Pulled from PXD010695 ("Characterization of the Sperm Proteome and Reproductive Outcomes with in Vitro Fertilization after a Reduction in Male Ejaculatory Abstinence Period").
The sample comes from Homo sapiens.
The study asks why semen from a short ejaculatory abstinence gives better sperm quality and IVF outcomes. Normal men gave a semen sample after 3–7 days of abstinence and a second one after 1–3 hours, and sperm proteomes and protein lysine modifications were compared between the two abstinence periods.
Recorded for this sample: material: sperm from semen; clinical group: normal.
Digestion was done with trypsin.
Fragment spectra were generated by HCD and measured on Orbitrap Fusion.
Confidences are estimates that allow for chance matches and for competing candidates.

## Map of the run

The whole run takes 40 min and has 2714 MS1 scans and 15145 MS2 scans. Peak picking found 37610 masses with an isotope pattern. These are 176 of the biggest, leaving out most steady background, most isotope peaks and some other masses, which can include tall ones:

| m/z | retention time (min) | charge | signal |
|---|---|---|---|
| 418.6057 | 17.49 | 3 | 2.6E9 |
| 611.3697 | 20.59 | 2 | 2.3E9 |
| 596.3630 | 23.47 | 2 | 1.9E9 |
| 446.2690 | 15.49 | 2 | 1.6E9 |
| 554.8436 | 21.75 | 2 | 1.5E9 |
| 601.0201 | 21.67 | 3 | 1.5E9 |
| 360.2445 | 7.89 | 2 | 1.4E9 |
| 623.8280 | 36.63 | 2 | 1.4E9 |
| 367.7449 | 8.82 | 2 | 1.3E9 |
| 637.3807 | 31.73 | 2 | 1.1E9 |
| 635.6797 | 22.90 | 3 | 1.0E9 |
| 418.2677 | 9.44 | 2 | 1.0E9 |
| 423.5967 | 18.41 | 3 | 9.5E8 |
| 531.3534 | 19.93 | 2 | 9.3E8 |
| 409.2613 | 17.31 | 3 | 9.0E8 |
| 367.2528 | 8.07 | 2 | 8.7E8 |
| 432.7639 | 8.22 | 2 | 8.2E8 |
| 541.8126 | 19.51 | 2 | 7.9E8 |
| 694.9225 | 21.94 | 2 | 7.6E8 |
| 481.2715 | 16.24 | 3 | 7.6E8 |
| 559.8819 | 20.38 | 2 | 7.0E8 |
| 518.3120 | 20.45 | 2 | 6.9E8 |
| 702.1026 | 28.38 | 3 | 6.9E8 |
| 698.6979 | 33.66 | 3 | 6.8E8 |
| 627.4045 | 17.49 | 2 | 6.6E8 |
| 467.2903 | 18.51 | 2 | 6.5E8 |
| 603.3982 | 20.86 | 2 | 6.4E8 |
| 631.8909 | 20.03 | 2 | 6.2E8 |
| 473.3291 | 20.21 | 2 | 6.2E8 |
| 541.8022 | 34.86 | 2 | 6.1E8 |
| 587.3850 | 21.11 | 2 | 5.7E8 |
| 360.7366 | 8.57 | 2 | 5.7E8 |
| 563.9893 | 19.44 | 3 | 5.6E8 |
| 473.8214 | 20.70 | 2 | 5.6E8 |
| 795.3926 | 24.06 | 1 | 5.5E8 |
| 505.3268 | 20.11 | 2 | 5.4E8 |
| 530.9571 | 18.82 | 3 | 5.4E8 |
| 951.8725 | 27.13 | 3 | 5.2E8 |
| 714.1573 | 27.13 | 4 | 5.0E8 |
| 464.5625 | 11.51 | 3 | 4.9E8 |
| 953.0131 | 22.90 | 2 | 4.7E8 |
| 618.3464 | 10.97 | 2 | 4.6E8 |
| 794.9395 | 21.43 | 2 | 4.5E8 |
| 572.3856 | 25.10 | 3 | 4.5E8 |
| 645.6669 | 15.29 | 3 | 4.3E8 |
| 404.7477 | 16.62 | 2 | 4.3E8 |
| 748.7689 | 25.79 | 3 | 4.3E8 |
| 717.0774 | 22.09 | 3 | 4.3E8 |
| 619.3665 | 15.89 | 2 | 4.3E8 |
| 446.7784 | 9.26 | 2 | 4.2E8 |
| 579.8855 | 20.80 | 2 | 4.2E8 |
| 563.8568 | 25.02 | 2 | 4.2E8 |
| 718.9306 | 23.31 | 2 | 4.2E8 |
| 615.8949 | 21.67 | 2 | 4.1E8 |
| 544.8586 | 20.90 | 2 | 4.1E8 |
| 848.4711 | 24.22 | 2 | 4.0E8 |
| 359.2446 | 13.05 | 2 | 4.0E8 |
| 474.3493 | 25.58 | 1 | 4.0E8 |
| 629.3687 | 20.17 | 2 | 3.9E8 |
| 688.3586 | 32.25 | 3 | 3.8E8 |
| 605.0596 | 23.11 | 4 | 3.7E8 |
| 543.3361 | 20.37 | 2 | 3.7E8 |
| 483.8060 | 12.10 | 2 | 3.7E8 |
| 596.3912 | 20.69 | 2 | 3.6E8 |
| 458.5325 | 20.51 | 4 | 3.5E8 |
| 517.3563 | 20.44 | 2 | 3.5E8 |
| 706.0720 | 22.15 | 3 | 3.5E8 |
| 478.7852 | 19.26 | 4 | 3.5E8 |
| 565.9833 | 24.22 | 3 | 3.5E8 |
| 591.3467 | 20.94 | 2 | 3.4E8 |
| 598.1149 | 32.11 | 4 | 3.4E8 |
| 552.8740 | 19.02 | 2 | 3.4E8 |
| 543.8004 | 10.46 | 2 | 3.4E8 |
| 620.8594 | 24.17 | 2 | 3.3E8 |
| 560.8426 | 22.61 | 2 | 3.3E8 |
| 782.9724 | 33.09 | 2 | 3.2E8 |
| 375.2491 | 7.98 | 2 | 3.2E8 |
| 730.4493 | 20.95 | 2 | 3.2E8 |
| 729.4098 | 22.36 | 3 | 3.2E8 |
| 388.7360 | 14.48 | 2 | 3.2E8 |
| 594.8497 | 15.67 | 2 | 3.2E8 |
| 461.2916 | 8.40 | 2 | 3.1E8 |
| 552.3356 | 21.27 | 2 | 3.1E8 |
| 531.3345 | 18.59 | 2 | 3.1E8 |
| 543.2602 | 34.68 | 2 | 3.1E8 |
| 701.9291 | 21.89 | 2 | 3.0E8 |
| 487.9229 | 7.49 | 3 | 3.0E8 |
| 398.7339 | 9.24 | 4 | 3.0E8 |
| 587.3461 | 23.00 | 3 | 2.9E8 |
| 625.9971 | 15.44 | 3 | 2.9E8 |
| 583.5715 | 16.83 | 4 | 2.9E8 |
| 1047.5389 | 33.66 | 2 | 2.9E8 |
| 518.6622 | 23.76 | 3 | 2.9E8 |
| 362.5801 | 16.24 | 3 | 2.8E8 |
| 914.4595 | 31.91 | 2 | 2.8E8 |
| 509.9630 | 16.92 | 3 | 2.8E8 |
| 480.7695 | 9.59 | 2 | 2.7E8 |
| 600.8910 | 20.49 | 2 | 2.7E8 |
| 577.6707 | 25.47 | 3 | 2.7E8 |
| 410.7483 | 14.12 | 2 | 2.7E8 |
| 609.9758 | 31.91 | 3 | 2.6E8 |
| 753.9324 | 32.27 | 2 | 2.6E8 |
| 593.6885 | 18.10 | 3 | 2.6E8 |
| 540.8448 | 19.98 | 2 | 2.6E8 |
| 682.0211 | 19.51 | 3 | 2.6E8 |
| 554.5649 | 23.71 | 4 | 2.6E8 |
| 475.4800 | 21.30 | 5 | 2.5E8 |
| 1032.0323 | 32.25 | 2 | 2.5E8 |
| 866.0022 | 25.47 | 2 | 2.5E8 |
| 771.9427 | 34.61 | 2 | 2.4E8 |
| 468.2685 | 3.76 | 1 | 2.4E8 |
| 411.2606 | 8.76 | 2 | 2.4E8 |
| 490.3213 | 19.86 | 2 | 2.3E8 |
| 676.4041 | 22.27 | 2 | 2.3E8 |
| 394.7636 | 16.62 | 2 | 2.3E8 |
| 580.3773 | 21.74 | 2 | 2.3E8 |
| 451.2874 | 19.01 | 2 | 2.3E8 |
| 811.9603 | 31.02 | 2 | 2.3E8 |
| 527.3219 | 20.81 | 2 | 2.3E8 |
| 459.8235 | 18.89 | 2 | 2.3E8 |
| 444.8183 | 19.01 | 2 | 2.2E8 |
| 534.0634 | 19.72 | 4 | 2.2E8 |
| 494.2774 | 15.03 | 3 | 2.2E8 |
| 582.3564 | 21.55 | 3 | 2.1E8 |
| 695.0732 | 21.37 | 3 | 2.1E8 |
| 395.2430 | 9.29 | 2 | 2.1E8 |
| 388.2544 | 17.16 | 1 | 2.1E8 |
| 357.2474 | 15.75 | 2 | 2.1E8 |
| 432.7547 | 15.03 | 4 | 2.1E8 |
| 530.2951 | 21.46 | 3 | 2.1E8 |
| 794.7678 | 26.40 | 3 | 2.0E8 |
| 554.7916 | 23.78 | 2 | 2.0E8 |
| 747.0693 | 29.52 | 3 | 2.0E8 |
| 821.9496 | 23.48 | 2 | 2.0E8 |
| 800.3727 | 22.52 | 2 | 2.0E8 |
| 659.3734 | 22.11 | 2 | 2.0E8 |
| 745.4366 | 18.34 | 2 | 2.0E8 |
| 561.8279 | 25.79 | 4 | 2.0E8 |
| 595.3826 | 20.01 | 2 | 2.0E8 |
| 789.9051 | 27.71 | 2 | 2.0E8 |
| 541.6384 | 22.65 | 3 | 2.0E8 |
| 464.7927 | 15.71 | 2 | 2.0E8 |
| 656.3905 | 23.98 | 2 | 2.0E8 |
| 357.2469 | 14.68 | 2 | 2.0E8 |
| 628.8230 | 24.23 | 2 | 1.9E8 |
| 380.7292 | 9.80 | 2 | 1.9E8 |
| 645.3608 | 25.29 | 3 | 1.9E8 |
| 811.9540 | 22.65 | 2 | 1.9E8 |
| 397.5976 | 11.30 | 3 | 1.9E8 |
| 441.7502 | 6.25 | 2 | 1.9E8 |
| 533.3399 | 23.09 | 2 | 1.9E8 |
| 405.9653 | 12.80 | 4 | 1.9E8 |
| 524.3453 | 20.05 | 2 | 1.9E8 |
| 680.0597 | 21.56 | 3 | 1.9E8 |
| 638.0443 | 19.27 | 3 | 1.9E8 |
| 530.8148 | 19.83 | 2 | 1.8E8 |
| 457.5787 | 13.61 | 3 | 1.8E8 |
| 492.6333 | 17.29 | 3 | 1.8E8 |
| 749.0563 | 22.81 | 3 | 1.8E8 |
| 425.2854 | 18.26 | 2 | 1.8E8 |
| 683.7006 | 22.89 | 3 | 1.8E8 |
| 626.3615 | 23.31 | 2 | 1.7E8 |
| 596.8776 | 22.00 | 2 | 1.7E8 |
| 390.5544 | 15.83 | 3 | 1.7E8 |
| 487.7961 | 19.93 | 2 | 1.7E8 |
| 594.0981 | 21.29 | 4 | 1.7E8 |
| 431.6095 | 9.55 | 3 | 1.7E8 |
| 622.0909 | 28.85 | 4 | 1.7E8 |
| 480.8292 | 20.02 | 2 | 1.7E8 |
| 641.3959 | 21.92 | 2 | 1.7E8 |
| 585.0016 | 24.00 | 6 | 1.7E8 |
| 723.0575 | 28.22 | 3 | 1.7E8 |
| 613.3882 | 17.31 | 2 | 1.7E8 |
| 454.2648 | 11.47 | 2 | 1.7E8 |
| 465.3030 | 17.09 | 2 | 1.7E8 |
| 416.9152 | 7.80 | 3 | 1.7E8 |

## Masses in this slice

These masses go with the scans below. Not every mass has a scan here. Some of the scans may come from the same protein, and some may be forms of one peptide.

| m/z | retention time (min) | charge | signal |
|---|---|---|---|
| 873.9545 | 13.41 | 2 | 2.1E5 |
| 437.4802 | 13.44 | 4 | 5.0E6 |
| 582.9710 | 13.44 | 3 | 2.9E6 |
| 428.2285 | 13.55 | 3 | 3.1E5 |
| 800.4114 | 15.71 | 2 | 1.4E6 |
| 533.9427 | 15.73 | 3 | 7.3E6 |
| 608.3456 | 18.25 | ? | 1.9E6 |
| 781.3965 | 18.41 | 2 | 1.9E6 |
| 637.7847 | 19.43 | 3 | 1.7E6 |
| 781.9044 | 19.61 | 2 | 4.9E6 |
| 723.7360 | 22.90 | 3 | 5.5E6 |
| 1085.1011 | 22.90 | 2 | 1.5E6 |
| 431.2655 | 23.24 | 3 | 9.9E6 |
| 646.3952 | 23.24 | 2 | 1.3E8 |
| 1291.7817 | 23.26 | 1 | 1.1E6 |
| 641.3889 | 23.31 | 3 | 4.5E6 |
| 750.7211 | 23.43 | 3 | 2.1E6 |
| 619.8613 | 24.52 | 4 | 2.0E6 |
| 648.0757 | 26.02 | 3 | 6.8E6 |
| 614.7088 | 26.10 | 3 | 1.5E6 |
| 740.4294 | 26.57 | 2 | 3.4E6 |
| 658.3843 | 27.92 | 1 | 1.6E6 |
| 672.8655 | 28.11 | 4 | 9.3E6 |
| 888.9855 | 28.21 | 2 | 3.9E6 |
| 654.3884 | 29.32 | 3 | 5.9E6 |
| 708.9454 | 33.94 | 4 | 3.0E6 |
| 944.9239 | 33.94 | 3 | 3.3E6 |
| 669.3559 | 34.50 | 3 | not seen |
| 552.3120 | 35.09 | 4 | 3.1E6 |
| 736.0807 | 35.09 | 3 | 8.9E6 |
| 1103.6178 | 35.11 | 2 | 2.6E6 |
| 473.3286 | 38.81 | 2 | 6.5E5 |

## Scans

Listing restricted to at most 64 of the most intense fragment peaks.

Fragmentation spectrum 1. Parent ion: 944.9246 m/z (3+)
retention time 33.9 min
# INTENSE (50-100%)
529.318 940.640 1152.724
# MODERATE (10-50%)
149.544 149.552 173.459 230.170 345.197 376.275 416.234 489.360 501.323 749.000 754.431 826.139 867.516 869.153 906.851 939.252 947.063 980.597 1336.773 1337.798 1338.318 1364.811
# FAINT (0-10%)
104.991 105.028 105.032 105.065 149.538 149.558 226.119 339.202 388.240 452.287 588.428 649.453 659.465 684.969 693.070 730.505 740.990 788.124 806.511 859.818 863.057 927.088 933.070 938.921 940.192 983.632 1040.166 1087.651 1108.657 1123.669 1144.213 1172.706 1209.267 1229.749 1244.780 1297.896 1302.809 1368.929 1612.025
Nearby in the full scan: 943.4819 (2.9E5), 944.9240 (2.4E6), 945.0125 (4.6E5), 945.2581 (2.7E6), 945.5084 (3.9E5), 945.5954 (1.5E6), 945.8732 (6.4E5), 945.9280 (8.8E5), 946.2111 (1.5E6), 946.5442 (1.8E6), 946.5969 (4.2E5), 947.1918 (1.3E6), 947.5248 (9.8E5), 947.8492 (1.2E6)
Interpretation: (tmt)-DAIPQLIQLDQAK(tmt)PLAAVLK(tmt) [near certain]
Protein: Engulfment and cell motility protein 3 (ELMO3, Q96BJ8)
Explained peaks: 226.119 is internal PQ; 230.170 is intact tag; 339.202 is internal IPQ; 345.197 is b1+; 376.275 is y1+; 388.240 is a2+; 416.234 is b2+; 452.287 is internal IPQL; 489.360 is y2+; 501.323 is a3+; 529.318 is b3+; 588.428 is y3+; 649.453 is y8++; 659.465 is y4+; 684.969 is y9++; 730.505 is y5+; 749.000 is y10++; 754.431 is b5+; 806.511 is y11++; 863.057 is y12++; 867.516 is b6+; 927.088 is y13++; 938.921 is precursor-H2O+++; 939.252 is precursor-NH3+++; 940.640 is y7+; 947.063 is b13++; 980.597 is b7+; 983.632 is y14++; 1040.166 is y15++; 1087.651 is b16++; 1108.657 is b8+; 1144.213 is y17-NH3++; 1152.724 is y17++; 1172.706 is b18++; 1209.267 is y18++; 1244.780 is y19++; 1297.896 is y8+; 1336.773 is b10+; 1368.929 is y9+; 1612.025 is y11+

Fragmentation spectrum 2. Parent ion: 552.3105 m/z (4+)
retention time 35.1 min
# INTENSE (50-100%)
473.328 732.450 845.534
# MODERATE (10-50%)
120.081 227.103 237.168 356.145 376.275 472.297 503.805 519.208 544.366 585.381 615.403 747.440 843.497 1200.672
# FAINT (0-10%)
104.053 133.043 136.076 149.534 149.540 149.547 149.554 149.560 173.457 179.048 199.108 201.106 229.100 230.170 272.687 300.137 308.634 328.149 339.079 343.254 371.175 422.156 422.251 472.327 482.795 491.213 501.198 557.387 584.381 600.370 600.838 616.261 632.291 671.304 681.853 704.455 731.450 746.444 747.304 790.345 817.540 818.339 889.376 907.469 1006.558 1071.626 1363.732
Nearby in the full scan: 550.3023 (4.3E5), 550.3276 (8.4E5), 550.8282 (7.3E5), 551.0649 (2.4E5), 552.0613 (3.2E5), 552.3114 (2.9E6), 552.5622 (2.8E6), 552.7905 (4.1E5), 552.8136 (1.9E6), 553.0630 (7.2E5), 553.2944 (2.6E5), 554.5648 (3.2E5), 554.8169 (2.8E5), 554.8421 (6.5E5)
Interpretation: (tmt)-LELFLPEEYPMAAPK(tmt) [near certain]
Protein: Ubiquitin-conjugating enzyme E2 N (UBE2N, P61088)
Explained peaks: 104.053 is immonium M; 120.081 is immonium F; 136.076 is immonium Y; 199.108 is internal PE-CO; 201.106 is internal PM-CO; 227.103 is internal PE; 229.100 is internal PM; 230.170 is intact tag; 237.168 is y2++; 272.687 is y3++; 300.137 is internal PMA; 343.254 is b1+; 356.145 is internal PEE; 371.175 is internal PMAA; 376.275 is y1+; 422.156 is internal EEY; 422.251 is y6++; 472.297 is b2+; 473.328 is y2+; 519.208 is internal PEEY; 544.366 is y3+; 557.387 is a3+; 585.381 is b3+; 615.403 is y4+; 616.261 is internal PEEYP; 704.455 is a4+; 732.450 is b4+; 746.444 is y5+; 747.304 is internal PEEYPM; 817.540 is a5+; 843.497 is y6+; 845.534 is b5+; 1006.558 is y7+; 1071.626 is b7+; 1200.672 is b8+; 1363.732 is b9+

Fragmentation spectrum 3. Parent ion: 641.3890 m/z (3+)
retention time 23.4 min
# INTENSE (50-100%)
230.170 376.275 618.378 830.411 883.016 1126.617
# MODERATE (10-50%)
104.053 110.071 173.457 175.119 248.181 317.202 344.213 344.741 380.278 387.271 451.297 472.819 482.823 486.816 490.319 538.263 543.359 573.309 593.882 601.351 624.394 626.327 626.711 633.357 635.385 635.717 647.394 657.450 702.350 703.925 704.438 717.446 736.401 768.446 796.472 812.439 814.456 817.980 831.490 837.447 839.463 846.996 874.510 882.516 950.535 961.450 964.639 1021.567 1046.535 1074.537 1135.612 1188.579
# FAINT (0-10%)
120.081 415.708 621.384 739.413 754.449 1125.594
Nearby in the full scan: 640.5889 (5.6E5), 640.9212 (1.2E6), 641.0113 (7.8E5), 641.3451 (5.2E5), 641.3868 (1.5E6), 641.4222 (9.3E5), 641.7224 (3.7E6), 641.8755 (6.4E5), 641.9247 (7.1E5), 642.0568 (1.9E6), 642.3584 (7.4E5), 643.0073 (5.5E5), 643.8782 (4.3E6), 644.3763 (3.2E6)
Interpretation: (tmt)-TK(tmt)VNALTYGEVLR [near certain]
Protein: Engulfment and cell motility protein 3 (ELMO3, Q96BJ8)
Explained peaks: 175.119 is y1+; 230.170 is intact tag; 344.741 is b2++; 387.271 is y3+; 451.297 is b4++; 486.816 is b5++; 543.359 is b6++; 593.882 is b7++; 635.385 is precursor-H2O+++; 635.717 is precursor-NH3+++; 703.925 is b9++; 736.401 is y6+; 768.446 is b10++; 796.472 is y12++; 817.980 is b11++; 837.447 is y7+; 950.535 is y8+; 1021.567 is y9+; 1135.612 is y10+

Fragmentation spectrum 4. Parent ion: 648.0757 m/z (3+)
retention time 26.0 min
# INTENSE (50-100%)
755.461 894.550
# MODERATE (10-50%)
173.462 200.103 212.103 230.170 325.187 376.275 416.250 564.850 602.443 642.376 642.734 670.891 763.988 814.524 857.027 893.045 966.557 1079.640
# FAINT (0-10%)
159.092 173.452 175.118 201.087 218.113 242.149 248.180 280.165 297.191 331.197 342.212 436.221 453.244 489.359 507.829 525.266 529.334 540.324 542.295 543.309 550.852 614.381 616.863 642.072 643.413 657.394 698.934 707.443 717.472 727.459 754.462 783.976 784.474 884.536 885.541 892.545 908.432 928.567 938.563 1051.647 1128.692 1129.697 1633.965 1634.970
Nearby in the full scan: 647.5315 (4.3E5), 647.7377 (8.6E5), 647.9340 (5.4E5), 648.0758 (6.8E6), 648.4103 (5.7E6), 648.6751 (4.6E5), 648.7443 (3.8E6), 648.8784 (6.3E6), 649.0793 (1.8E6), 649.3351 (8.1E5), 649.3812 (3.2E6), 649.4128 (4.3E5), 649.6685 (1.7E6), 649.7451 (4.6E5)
Interpretation: (tmt)-WIQK(tmt)NPDLLK(tmt) [near certain]
Protein: Protein Flattop (CFAP126, Q5VTH2)
Explained peaks: 159.092 is immonium W; 230.170 is intact tag; 376.275 is y1+; 416.250 is b1+; 489.359 is y2+; 507.829 is b4++; 529.334 is b2+; 564.850 is b5++; 602.443 is y3+; 642.072 is precursor-H2O+++; 643.413 is y7++; 657.394 is b3+; 670.891 is b7++; 698.934 is y8-NH3++; 707.443 is y8++; 717.472 is y4+; 763.988 is y9++; 783.976 is b9++; 784.474 is b9++ isotope; 814.524 is y5+; 928.567 is y6+; 1128.692 is b5+; 1129.697 is b5+ isotope

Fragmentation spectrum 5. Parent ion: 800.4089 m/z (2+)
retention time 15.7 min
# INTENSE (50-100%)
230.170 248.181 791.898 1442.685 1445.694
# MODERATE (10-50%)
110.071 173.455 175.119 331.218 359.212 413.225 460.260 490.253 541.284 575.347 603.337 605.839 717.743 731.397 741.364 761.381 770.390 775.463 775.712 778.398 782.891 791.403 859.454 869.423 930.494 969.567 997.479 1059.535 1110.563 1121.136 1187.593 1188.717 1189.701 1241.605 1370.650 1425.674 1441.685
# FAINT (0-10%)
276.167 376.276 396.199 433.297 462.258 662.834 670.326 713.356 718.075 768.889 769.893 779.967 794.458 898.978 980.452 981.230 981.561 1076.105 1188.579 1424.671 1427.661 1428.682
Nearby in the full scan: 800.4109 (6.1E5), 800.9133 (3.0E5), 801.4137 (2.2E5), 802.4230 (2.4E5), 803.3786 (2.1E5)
Interpretation: (tmt)-EMIQQAEQHTR [near certain]
Protein: Coiled-coil domain-containing protein 27 (CCDC27, Q2M243)
Explained peaks: 110.071 is immonium H; 175.119 is y1+; 230.170 is intact tag; 276.167 is y2+; 331.218 is a1+; 359.212 is b1+; 396.199 is y3-NH3+; 413.225 is y3+; 462.258 is a2+; 490.253 is b2+; 541.284 is y4+; 575.347 is a3+; 603.337 is b3+; 662.834 is b9++; 670.326 is y5+; 713.356 is b10++; 731.397 is b4+; 741.364 is y6+; 791.403 is precursor-H2O++; 791.898 is precursor-NH3++; 859.454 is b5+; 869.423 is y7+; 930.494 is b6+; 980.452 is y8-NH3+; 997.479 is y8+; 1059.535 is b7+; 1110.563 is y9+; 1187.593 is b8+; 1241.605 is y10+

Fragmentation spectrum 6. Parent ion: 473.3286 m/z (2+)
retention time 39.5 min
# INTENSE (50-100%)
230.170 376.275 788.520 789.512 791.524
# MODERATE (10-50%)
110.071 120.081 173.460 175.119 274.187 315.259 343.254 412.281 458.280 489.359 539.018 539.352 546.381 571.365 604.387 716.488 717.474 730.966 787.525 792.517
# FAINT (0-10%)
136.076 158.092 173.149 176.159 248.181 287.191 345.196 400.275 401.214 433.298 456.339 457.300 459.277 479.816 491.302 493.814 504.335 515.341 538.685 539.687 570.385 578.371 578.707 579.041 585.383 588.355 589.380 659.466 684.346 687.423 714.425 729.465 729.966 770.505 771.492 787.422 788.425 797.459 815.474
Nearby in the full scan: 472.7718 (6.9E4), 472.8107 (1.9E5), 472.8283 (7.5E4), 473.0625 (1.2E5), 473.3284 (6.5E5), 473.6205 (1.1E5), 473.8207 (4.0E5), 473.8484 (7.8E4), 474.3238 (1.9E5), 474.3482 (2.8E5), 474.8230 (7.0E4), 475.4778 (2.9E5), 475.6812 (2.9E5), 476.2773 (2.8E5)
Interpretation: unassigned

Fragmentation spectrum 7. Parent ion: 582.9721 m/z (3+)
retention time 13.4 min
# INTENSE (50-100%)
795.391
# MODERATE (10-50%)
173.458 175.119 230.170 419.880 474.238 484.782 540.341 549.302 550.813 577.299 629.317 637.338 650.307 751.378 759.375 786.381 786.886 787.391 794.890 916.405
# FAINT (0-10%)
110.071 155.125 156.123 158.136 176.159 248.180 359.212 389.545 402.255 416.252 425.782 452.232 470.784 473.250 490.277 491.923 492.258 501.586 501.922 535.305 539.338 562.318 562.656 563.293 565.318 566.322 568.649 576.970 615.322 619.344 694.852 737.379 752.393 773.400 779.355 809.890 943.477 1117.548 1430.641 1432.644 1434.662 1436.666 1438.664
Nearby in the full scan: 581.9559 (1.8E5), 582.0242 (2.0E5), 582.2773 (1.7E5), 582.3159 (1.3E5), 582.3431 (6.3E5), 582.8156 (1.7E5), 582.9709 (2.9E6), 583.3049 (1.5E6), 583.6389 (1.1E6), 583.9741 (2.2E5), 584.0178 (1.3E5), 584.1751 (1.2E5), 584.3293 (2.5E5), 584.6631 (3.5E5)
Interpretation: (tmt)-EDK(tmt)HEC(cam)PFAR [near certain]
Protein: Engulfment and cell motility protein 3 (ELMO3, Q96BJ8)
Explained peaks: 110.071 is immonium H; 175.119 is y1+; 230.170 is intact tag; 359.212 is b1+; 416.252 is b3++; 473.250 is y4-NH3+; 474.238 is b2+; 484.782 is b4++; 490.277 is y4+; 549.302 is b5++; 576.970 is precursor-H2O+++; 577.299 is precursor-NH3+++; 629.317 is b6++; 637.338 is y8++; 650.307 is y5+; 694.852 is y9++; 751.378 is b8++; 779.355 is y6+; 916.405 is y7+

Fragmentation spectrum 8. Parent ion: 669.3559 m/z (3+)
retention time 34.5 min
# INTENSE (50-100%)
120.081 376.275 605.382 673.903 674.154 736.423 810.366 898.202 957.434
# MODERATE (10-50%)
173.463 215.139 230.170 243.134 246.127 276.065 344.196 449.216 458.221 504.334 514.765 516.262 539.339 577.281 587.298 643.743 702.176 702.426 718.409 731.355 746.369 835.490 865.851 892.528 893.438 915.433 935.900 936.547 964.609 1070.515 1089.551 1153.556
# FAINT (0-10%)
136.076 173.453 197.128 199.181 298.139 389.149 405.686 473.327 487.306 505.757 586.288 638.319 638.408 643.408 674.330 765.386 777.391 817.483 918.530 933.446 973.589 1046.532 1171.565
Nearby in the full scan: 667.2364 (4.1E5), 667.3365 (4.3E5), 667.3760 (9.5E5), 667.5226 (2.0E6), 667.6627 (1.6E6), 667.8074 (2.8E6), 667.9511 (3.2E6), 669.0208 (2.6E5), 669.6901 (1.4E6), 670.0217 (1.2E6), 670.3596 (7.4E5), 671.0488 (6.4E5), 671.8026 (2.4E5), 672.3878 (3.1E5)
Interpretation: (tmt)-M(ox)NFGDFLTVMTQK(tmt) [near certain]
Protein: Centrin-2 (CETN2, P41208)
Explained peaks: 120.081 is immonium F; 197.128 is internal LT-H2O; 215.139 is internal LT; 230.170 is intact tag; 376.275 is y1+; 487.306 is y2-NH3+; 504.334 is y2+; 605.382 is y3+; 638.319 is b3+; 718.409 is y4-H2O+; 736.423 is y4+; 746.369 is b5-CH4SO+; 810.366 is b5+; 817.483 is y5-H2O+; 835.490 is y5+; 893.438 is b6-CH4SO+; 918.530 is y6-H2O+; 936.547 is y6+; 957.434 is b6+; 1070.515 is b7+; 1153.556 is b8-H2O+; 1171.565 is b8+

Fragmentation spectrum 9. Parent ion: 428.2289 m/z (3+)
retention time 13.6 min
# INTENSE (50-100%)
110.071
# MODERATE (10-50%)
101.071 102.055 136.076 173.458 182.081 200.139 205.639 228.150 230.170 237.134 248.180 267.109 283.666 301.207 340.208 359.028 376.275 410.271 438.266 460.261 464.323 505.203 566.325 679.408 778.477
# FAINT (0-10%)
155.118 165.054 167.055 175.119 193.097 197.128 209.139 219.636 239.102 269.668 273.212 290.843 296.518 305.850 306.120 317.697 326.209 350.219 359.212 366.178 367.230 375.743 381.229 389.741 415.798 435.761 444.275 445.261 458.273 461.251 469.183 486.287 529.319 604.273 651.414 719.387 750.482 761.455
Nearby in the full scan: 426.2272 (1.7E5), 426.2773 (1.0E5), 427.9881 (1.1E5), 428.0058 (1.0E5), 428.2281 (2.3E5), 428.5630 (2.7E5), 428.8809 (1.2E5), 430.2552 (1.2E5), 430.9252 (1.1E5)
Interpretation: (tmt)-AHQLVHEGY [near certain]
Protein: Serine/threonine-protein phosphatase 6 catalytic subunit (PPP6C, O00743)
Explained peaks: 101.071 is immonium Q; 102.055 is immonium E; 110.071 is immonium H; 136.076 is immonium Y; 182.081 is y1+; 209.139 is internal VH-CO; 219.636 is b2++; 230.170 is intact tag; 237.134 is internal VH; 239.102 is y2+; 267.109 is internal HE; 273.212 is a1+; 283.666 is b3++; 301.207 is b1+; 340.208 is b4++; 350.219 is internal LVH; 366.178 is internal VHE; 381.229 is b5-NH3++; 389.741 is b5++; 410.271 is a2+; 438.266 is b2+; 458.273 is b6++; 505.203 is y4+; 566.325 is b3+; 604.273 is y5+; 651.414 is a4+; 679.408 is b4+; 750.482 is a5+; 761.455 is b5-NH3+; 778.477 is b5+

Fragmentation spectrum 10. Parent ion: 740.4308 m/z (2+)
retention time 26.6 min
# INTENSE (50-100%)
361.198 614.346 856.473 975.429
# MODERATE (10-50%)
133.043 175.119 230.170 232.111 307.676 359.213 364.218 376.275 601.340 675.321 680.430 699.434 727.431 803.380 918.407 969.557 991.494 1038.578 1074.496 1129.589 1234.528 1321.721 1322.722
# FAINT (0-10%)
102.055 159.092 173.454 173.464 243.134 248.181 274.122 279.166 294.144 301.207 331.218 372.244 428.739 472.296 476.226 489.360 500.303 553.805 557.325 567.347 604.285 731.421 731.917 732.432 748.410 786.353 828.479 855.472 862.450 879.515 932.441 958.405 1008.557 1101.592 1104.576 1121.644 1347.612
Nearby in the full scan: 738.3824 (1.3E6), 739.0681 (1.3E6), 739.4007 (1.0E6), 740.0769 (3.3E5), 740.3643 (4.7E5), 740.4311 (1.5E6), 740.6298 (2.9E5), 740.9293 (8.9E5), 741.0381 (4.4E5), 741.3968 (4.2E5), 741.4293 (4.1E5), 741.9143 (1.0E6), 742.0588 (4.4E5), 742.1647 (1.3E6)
Interpretation: (tmt)-ELEFNEIK(tmt) [near certain]
Protein: DDB1- and CUL4-associated factor 11 (DCAF11, Q8TEB1)
Explained peaks: 102.055 is immonium E; 230.170 is intact tag; 331.218 is a1+; 359.213 is b1+; 376.275 is y1+; 472.296 is b2+; 489.360 is y2+; 601.340 is b3+; 731.421 is precursor-H2O++; 731.917 is precursor-NH3++; 748.410 is b4+; 862.450 is b5+; 879.515 is y5+; 991.494 is b6+; 1008.557 is y6+; 1104.576 is b7+; 1121.644 is y7+

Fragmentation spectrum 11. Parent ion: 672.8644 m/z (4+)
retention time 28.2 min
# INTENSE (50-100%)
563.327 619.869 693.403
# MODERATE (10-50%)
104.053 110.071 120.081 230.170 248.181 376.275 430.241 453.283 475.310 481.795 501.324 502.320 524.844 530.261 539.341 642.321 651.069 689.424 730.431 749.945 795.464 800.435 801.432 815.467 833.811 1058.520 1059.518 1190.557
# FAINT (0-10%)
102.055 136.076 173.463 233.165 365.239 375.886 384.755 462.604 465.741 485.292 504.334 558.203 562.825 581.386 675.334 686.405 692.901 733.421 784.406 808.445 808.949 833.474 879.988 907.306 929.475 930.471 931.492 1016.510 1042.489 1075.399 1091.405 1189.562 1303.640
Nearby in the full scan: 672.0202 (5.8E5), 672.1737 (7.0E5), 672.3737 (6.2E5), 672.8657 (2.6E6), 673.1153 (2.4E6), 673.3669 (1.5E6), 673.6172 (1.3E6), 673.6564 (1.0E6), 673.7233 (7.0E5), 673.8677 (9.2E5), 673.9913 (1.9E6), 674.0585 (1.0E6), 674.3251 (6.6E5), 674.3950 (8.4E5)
Interpretation: unknown

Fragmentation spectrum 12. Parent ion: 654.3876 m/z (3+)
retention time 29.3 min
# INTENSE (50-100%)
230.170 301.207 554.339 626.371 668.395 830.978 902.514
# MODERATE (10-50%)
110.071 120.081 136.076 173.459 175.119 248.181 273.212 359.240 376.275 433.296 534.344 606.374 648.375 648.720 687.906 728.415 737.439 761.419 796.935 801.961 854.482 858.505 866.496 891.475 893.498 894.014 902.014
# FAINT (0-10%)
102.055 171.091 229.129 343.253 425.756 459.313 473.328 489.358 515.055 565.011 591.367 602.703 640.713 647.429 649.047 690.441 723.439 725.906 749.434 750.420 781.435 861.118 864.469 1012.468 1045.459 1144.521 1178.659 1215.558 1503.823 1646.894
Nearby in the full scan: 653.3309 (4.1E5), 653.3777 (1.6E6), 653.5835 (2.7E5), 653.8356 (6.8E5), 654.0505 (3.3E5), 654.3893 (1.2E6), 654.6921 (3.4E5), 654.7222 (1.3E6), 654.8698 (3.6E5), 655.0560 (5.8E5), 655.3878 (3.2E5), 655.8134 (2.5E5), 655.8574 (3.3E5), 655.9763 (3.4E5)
Interpretation: (tmt)-APLDLDK(tmt)YVEIAR [near certain]
Protein: Serine/threonine-protein phosphatase 6 catalytic subunit (PPP6C, O00743)
Explained peaks: 102.055 is immonium E; 136.076 is immonium Y; 175.119 is y1+; 229.129 is y2-NH3+; 230.170 is intact tag; 273.212 is a1+; 301.207 is b1+; 359.240 is y3+; 554.339 is y7++; 606.374 is b7++; 626.371 is b4+; 668.395 is y9++; 687.906 is b8++; 725.906 is y10++; 737.439 is b9++; 749.434 is internal LDK(tmt)Y; 750.420 is y6+; 801.961 is b10++; 830.978 is y12++; 854.482 is b6+; 858.505 is b11++; 894.014 is b12++

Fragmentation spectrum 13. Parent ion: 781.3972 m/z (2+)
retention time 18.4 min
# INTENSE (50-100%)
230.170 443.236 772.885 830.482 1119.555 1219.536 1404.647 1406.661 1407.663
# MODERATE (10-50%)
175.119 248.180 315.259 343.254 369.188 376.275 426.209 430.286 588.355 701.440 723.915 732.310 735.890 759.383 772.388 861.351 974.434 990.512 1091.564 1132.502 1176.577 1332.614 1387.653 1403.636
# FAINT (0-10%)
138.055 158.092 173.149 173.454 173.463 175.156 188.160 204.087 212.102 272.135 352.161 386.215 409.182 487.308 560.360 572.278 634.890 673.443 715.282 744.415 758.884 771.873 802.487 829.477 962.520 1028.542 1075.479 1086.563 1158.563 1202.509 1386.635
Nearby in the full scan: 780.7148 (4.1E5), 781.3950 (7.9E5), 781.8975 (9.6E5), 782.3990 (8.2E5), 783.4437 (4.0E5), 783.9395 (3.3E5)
Interpretation: (tmt)-LSGTIEC(cam)EGPNR [near certain]
Protein: Phospholipid-transporting ATPase IB (ATP8A2, Q9NTI2)
Explained peaks: 158.092 is y1-NH3+; 175.119 is y1+; 212.102 is internal PN; 230.170 is intact tag; 272.135 is y2-NH3+; 315.259 is a1+; 343.254 is b1+; 369.188 is y3-NH3+; 386.215 is y3+; 426.209 is y4-NH3+; 430.286 is b2+; 443.236 is y4+; 487.308 is b3+; 560.360 is a4+; 572.278 is y5+; 588.355 is b4+; 673.443 is a5+; 701.440 is b5+; 715.282 is y6-NH3+; 732.310 is y6+; 772.388 is precursor-H2O++; 772.885 is precursor-NH3++; 802.487 is a6+; 830.482 is b6+; 861.351 is y7+; 962.520 is a7+; 974.434 is y8+; 990.512 is b7+; 1075.479 is y9+; 1091.564 is a8+; 1119.555 is b8+; 1132.502 is y10+; 1158.563 is b9-H2O+; 1176.577 is b9+; 1202.509 is y11-NH3+; 1219.536 is y11+

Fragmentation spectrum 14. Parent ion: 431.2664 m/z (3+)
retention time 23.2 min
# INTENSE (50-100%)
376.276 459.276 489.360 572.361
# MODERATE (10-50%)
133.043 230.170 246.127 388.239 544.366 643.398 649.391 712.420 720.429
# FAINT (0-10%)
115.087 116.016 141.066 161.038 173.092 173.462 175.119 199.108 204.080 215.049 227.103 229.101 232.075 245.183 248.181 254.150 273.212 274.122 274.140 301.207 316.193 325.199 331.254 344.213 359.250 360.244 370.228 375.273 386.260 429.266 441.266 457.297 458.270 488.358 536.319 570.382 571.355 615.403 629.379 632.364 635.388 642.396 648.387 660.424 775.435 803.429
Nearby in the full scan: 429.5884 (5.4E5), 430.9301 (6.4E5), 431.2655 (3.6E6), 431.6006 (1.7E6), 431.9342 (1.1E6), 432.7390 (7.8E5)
Interpretation: (tmt)-ASALAC(cam)LK(tmt) [near certain]
Protein: Dihydrolipoyllysine-residue acetyltransferase component of pyruvate dehydrogenase complex, mitochondrial (DLAT, P10515)
Explained peaks: 133.043 is immonium C(cam); 204.080 is internal AC(cam)-CO; 230.170 is intact tag; 232.075 is internal AC(cam); 245.183 is y2++; 246.127 is internal C(cam)L-CO; 273.212 is a1+; 274.122 is internal C(cam)L; 301.207 is b1+; 325.199 is y3++; 359.250 is y1-NH3+; 360.244 is a2+; 370.228 is b2-H2O+; 376.276 is y1+; 388.239 is b2+; 441.266 is b3-H2O+; 459.276 is b3+; 489.360 is y2+; 544.366 is a4+; 572.361 is b4+; 615.403 is a5+; 632.364 is y3-NH3+; 643.398 is b5+; 649.391 is y3+; 720.429 is y4+; 775.435 is a6+; 803.429 is b6+

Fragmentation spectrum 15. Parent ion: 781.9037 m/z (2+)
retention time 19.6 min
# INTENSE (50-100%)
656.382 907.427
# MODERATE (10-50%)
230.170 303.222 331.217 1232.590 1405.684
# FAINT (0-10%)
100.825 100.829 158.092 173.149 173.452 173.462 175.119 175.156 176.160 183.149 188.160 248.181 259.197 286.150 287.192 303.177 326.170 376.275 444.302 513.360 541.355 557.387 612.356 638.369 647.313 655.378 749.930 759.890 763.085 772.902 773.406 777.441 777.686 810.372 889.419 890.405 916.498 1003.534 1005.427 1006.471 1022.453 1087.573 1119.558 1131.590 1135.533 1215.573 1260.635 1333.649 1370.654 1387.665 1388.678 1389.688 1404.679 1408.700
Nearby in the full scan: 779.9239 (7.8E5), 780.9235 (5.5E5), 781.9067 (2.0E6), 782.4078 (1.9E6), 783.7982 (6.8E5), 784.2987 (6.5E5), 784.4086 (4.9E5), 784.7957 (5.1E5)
Interpretation: (tmt)-TPLDPYSQEQR [near certain]
Protein: Engulfment and cell motility protein 3 (ELMO3, Q96BJ8)
Explained peaks: 158.092 is y1-NH3+; 175.119 is y1+; 230.170 is intact tag; 286.150 is y2-NH3+; 303.177 is y2+; 303.222 is a1+; 326.170 is internal PLD; 331.217 is b1+; 513.360 is a3+; 541.355 is b3+; 638.369 is b4-H2O+; 647.313 is y5+; 656.382 is b4+; 772.902 is precursor-H2O++; 773.406 is precursor-H2O++ isotope; 810.372 is y6+; 889.419 is y7-H2O+; 890.405 is y7-NH3+; 907.427 is y7+; 916.498 is b6+; 1003.534 is b7+; 1005.427 is y8-NH3+; 1022.453 is y8+; 1131.590 is b8+; 1135.533 is y9+; 1215.573 is y10-NH3+; 1232.590 is y10+; 1260.635 is b9+; 1388.678 is b10+; 1389.688 is b10+ isotope

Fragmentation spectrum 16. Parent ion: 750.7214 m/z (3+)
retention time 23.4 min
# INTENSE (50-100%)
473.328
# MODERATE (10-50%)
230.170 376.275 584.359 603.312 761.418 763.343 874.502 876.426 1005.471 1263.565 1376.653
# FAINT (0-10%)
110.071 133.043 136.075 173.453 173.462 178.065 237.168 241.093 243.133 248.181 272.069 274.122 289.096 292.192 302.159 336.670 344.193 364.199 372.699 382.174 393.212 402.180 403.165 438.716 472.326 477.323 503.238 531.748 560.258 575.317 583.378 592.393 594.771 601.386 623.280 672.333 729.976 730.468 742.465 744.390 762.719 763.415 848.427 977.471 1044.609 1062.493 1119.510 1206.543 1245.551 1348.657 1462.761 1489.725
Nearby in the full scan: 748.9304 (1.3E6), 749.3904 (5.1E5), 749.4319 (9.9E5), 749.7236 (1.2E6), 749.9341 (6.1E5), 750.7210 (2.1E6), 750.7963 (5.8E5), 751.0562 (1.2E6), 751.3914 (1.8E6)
Interpretation: (tmt)-NC(cam)VC(cam)LEGGSGIIC(cam)QPK(tmt) [near certain]
Protein: Mucin-2 (MUC2, Q02817)
Explained peaks: 133.043 is immonium C(cam); 230.170 is intact tag; 237.168 is y2++; 243.133 is internal LE; 274.122 is internal C(cam)L; 289.096 is internal C(cam)Q; 372.699 is y4-NH3++; 376.275 is y1+; 402.180 is internal IC(cam)Q; 403.165 is internal C(cam)LE; 473.328 is y2+; 575.317 is a3+; 583.378 is y3-H2O+; 584.359 is y3-NH3+; 601.386 is y3+; 603.312 is b3+; 744.390 is y4-NH3+; 761.418 is y4+; 763.343 is b4+; 848.427 is a5+; 874.502 is y5+; 876.426 is b5+; 977.471 is a6+; 1005.471 is b6+; 1044.609 is y7+; 1062.493 is b7+; 1119.510 is b8+; 1206.543 is b9+; 1245.551 is b10-H2O+; 1263.565 is b10+; 1348.657 is a11+; 1376.653 is b11+; 1489.725 is b12+

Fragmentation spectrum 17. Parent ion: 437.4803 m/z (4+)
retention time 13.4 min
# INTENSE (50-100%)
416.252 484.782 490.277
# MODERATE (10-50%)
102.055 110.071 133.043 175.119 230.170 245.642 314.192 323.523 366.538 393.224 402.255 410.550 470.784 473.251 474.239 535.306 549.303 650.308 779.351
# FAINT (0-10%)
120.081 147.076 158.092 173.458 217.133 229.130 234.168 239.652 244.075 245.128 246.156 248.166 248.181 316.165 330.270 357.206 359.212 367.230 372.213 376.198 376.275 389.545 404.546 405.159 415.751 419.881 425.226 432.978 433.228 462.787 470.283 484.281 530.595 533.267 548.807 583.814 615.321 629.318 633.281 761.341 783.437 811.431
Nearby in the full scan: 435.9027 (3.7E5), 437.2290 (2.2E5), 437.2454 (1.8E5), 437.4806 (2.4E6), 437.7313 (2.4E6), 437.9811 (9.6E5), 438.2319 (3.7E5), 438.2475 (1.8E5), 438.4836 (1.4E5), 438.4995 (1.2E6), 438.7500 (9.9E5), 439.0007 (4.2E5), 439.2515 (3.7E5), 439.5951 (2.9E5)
Same neutral mass as scan 7, at another charge and at about the same time. The peaks in common include scan 7's b3++, b4++, b5++, b6++, y1+, y4+, y5+ and y6+.
Interpretation: (tmt)-EDK(tmt)HEC(cam)PFAR [near certain]
Protein: Engulfment and cell motility protein 3 (ELMO3, Q96BJ8)
Explained peaks: 102.055 is immonium E; 110.071 is immonium H; 120.081 is immonium F; 133.043 is immonium C(cam); 158.092 is y1-NH3+; 175.119 is y1+; 217.133 is internal PF-CO; 229.130 is y2-NH3+; 230.170 is intact tag; 245.128 is internal PF; 245.642 is y4++; 246.156 is y2+; 316.165 is internal PFA; 323.523 is b4+++; 359.212 is b1+; 366.538 is b5+++; 376.198 is y3-NH3+; 393.224 is y3+; 405.159 is internal C(cam)PF; 416.252 is b3++; 419.881 is b6+++; 425.226 is y8+++; 432.978 is precursor-H2O++++; 433.228 is precursor-NH3++++; 473.251 is y4-NH3+; 474.239 is b2+; 484.782 is b4++; 490.277 is y4+; 549.303 is b5++; 629.318 is b6++; 633.281 is y5-NH3+; 650.308 is y5+; 761.341 is y6-H2O+; 779.351 is y6+

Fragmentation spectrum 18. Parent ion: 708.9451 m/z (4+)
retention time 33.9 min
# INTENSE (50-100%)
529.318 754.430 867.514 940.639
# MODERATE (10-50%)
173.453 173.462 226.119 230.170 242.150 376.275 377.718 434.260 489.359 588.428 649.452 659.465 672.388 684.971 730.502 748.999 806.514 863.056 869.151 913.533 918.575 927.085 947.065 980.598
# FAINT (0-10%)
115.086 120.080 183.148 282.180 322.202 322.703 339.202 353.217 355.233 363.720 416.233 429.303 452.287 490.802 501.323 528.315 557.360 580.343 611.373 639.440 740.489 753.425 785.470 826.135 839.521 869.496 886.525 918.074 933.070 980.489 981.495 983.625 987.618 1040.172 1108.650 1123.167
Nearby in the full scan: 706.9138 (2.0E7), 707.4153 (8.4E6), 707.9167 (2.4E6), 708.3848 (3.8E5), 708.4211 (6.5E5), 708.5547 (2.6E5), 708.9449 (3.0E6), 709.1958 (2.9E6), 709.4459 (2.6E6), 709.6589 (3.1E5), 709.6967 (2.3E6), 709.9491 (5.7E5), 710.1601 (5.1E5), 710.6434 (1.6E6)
The same neutral mass as scan 1, in a different charge state and at about the same time. Shared peaks include scan 1's y8++, y9++, y10++, y11++, y12++, y13++, y14++ and y15++.
Interpretation: (tmt)-DAIPQLIQLDQAK(tmt)PLAAVLK(tmt) [near certain]
Protein: Engulfment and cell motility protein 3 (ELMO3, Q96BJ8)
Explained peaks: 226.119 is internal PQ; 230.170 is intact tag; 242.150 is internal QL; 282.180 is internal AIP; 339.202 is internal IPQ; 353.217 is internal PLAA; 355.233 is internal QLI; 376.275 is y1+; 416.233 is b2+; 429.303 is internal AK(tmt); 452.287 is internal IPQL; 489.359 is y2+; 501.323 is a3+; 529.318 is b3+; 557.360 is internal QAK(tmt); 580.343 is internal PQLIQ; 588.428 is y3+; 639.440 is internal AK(tmt)PL; 649.452 is y8++; 659.465 is y4+; 672.388 is internal DQAK(tmt); 684.971 is y9++; 730.502 is y5+; 740.489 is y10-NH3++; 748.999 is y10++; 754.430 is b5+; 806.514 is y11++; 839.521 is a6+; 863.056 is y12++; 867.514 is b6+; 918.074 is y13-H2O++; 918.575 is y13-NH3++; 927.085 is y13++; 940.639 is y7+; 947.065 is b13++; 980.598 is b7+; 983.625 is y14++; 1040.172 is y15++; 1108.650 is b8+; 1123.167 is b17++

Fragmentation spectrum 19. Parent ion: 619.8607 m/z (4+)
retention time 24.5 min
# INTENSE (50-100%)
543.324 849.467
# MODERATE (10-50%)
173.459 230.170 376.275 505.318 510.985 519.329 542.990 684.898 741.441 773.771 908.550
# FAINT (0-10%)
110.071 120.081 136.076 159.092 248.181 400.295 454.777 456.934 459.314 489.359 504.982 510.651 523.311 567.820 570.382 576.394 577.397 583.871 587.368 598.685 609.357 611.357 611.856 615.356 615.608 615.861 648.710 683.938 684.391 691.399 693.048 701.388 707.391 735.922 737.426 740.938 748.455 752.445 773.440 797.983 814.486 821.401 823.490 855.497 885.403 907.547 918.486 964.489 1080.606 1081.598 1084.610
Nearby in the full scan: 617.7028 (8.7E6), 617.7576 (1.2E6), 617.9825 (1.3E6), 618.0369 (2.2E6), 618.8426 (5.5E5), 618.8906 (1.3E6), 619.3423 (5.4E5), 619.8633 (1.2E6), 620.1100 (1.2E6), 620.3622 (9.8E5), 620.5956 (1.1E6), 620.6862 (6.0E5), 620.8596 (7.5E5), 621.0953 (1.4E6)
Interpretation: (tmt)-K(tmt)VIIWREEN(deam)GTWEK(tmt) [likely]
Protein: Protein SEC13 homolog (SEC13, P55735), if the peptide is right
Explained peaks: 159.092 is immonium W; 230.170 is intact tag; 376.275 is y1+; 400.295 is b3++; 504.982 is b8+++; 505.318 is y2+; 543.324 is b9+++; 615.356 is precursor-H2O++++; 615.608 is precursor-NH3++++; 615.861 is precursor-NH3++++ isotope; 683.938 is b7-NH3++; 691.399 is y3+; 748.455 is b8-NH3++; 814.486 is b9++; 849.467 is y5+; 964.489 is y6+

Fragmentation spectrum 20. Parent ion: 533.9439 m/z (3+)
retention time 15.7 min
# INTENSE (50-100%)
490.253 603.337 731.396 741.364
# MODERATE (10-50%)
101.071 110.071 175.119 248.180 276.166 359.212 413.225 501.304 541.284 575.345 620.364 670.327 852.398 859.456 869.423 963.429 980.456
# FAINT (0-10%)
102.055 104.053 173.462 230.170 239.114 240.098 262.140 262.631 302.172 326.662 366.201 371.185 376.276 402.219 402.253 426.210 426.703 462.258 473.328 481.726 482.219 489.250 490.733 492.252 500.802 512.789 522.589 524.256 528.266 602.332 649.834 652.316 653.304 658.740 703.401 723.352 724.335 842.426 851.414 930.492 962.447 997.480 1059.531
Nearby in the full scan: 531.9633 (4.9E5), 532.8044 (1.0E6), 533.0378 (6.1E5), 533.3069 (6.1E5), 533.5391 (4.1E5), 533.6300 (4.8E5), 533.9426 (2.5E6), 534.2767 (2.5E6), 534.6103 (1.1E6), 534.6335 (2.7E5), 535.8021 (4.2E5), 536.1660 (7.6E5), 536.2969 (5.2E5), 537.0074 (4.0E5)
Same neutral mass as scan 5, at another charge and at about the same time. Recurring here: that scan's y1+, y2+, y3+, y4+, y5+, y6+, y7+ and y8+.
Interpretation: (tmt)-EMIQQAEQHTR [near certain]
Protein: Coiled-coil domain-containing protein 27 (CCDC27, Q2M243)
Explained peaks: 101.071 is immonium Q; 102.055 is immonium E; 104.053 is immonium M; 110.071 is immonium H; 175.119 is y1+; 230.170 is intact tag; 239.114 is internal HT; 262.140 is y4-H2O++; 262.631 is y4-NH3++; 276.166 is y2+; 326.662 is y5-H2O++; 359.212 is b1+; 371.185 is y6++; 413.225 is y3+; 426.210 is y7-H2O++; 426.703 is y7-NH3++; 462.258 is a2+; 490.253 is b2+; 490.733 is y8-NH3++; 524.256 is y4-NH3+; 528.266 is precursor-NH3+++; 541.284 is y4+; 575.345 is a3+; 603.337 is b3+; 652.316 is y5-H2O+; 653.304 is y5-NH3+; 670.327 is y5+; 703.401 is a4+; 723.352 is y6-H2O+; 724.335 is y6-NH3+; 731.396 is b4+; 741.364 is y6+; 842.426 is b5-NH3+; 851.414 is y7-H2O+; 852.398 is y7-NH3+; 859.456 is b5+; 869.423 is y7+; 930.492 is b6+; 980.456 is y8-NH3+; 997.480 is y8+; 1059.531 is b7+

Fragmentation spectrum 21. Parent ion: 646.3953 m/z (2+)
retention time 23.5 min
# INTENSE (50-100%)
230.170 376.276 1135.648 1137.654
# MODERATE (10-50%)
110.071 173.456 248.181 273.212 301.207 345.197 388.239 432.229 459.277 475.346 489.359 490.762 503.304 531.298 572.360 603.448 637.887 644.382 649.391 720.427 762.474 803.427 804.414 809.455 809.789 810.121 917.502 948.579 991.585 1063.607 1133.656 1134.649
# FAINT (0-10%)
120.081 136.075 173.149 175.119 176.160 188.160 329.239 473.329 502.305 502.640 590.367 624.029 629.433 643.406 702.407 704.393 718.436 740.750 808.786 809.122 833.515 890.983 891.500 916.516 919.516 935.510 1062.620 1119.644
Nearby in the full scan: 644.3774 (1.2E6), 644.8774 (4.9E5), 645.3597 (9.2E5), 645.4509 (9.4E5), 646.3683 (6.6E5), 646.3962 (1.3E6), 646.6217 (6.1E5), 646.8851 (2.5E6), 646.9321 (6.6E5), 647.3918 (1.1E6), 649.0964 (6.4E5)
Same neutral mass as scan 14, in a different charge state and at about the same time. Recurring here: that scan's b2+, b3+, b4+, b6+, y1+, y2+, y3+ and y4+.
Interpretation: (tmt)-ASALAC(cam)LK(tmt) [near certain]
Protein: Dihydrolipoyllysine-residue acetyltransferase component of pyruvate dehydrogenase complex, mitochondrial (DLAT, P10515)
Explained peaks: 230.170 is intact tag; 273.212 is a1+; 301.207 is b1+; 376.276 is y1+; 388.239 is b2+; 459.277 is b3+; 489.359 is y2+; 572.360 is b4+; 637.887 is precursor-NH3++; 649.391 is y3+; 720.427 is y4+; 803.427 is b6+; 833.515 is y5+; 916.516 is b7+; 991.585 is y7+

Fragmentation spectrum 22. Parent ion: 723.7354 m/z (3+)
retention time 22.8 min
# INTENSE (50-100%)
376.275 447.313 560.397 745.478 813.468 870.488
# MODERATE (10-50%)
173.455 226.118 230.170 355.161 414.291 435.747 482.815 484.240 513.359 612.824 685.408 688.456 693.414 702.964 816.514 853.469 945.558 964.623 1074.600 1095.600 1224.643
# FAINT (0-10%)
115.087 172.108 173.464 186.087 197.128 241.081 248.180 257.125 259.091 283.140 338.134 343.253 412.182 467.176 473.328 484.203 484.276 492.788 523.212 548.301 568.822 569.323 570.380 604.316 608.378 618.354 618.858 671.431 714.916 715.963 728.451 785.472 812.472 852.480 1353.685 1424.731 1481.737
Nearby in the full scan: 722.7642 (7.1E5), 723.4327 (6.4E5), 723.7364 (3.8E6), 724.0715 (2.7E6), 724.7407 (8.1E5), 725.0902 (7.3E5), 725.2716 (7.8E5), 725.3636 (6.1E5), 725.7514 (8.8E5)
Interpretation: (tmt)-LAVGDQGPQEEAGQLAK(tmt) [near certain]
Protein: Dynein regulatory complex subunit 3 (DRC3, Q9H069)
Explained peaks: 186.087 is internal QG; 226.118 is internal PQ; 230.170 is intact tag; 241.081 is internal EE-H2O; 257.125 is internal AGQ; 259.091 is internal EE; 283.140 is internal QGP; 343.253 is b1+; 355.161 is internal PQE; 376.275 is y1+; 412.182 is internal GPQE; 414.291 is b2+; 447.313 is y2+; 484.203 is internal PQEE; 513.359 is b3+; 560.397 is y3+; 570.380 is b4+; 671.431 is y4-NH3+; 685.408 is b5+; 688.456 is y4+; 728.451 is y5-NH3+; 745.478 is y5+; 785.472 is a6+; 813.468 is b6+; 816.514 is y6+; 852.480 is b7-H2O+; 853.469 is b7-NH3+; 870.488 is b7+; 945.558 is y7+; 1074.600 is y8+; 1095.600 is b9+; 1224.643 is b10+; 1353.685 is b11+; 1424.731 is b12+; 1481.737 is b13+

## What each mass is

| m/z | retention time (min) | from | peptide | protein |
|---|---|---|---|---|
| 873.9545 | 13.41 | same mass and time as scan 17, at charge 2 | (tmt)-EDK(tmt)HEC(cam)PFAR | ELMO3 |
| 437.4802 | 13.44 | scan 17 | (tmt)-EDK(tmt)HEC(cam)PFAR | ELMO3 |
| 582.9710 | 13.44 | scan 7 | (tmt)-EDK(tmt)HEC(cam)PFAR | ELMO3 |
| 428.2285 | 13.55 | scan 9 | (tmt)-AHQLVHEGY | PPP6C |
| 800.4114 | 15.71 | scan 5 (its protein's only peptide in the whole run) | (tmt)-EMIQQAEQHTR | CCDC27 (rests on one peptide) |
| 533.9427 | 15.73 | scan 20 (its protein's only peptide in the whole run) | (tmt)-EMIQQAEQHTR | CCDC27 (rests on one peptide) |
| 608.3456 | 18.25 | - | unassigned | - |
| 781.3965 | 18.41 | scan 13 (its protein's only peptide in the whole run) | (tmt)-LSGTIEC(cam)EGPNR | ATP8A2 (rests on one peptide) |
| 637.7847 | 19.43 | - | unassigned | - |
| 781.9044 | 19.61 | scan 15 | (tmt)-TPLDPYSQEQR | ELMO3 |
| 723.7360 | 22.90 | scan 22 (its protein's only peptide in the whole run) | (tmt)-LAVGDQGPQEEAGQLAK(tmt) | DRC3 (rests on one peptide) |
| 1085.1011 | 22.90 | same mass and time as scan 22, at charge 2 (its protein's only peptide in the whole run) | (tmt)-LAVGDQGPQEEAGQLAK(tmt) | DRC3 (rests on one peptide) |
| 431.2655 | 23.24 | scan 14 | (tmt)-ASALAC(cam)LK(tmt) | DLAT |
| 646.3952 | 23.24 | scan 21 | (tmt)-ASALAC(cam)LK(tmt) | DLAT |
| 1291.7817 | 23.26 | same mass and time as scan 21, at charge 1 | (tmt)-ASALAC(cam)LK(tmt) | DLAT |
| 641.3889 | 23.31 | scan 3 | (tmt)-TK(tmt)VNALTYGEVLR | ELMO3 |
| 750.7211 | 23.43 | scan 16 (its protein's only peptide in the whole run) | (tmt)-NC(cam)VC(cam)LEGGSGIIC(cam)QPK(tmt) | MUC2 (rests on one peptide) |
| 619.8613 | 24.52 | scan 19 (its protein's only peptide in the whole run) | (tmt)-K(tmt)VIIWREEN(deam)GTWEK(tmt) (uncertain) | SEC13, if the peptide is right (rests on one peptide) |
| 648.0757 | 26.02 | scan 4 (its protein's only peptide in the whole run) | (tmt)-WIQK(tmt)NPDLLK(tmt) | CFAP126 (rests on one peptide) |
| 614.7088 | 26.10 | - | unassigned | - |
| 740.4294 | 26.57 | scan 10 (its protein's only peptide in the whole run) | (tmt)-ELEFNEIK(tmt) | DCAF11 (rests on one peptide) |
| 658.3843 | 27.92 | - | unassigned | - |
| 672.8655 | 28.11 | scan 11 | unassigned | - |
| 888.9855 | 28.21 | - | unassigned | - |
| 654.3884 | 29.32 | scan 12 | (tmt)-APLDLDK(tmt)YVEIAR | PPP6C |
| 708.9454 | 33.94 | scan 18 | (tmt)-DAIPQLIQLDQAK(tmt)PLAAVLK(tmt) | ELMO3 |
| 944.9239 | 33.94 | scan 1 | (tmt)-DAIPQLIQLDQAK(tmt)PLAAVLK(tmt) | ELMO3 |
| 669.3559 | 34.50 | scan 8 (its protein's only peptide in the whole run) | (tmt)-M(ox)NFGDFLTVMTQK(tmt) | CETN2 (rests on one peptide) |
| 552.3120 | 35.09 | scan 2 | (tmt)-LELFLPEEYPMAAPK(tmt) | UBE2N |
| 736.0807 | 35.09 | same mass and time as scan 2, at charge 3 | (tmt)-LELFLPEEYPMAAPK(tmt) | UBE2N |
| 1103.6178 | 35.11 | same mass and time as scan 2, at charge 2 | (tmt)-LELFLPEEYPMAAPK(tmt) | UBE2N |
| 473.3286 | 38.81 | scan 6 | unassigned | - |

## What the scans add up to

- Scans 1, 3, 7, 15, 17 and 18: 4 peptides of Engulfment and cell motility protein 3 (ELMO3, Q96BJ8). These scans cover residues 16-35, 299-309, 393-402 and 491-503 of its 720 residues.
- Scans 9 and 12: 2 peptides of Serine/threonine-protein phosphatase 6 catalytic subunit (PPP6C, O00743). These scans cover residues 2-14 and 236-244 of its 305 residues.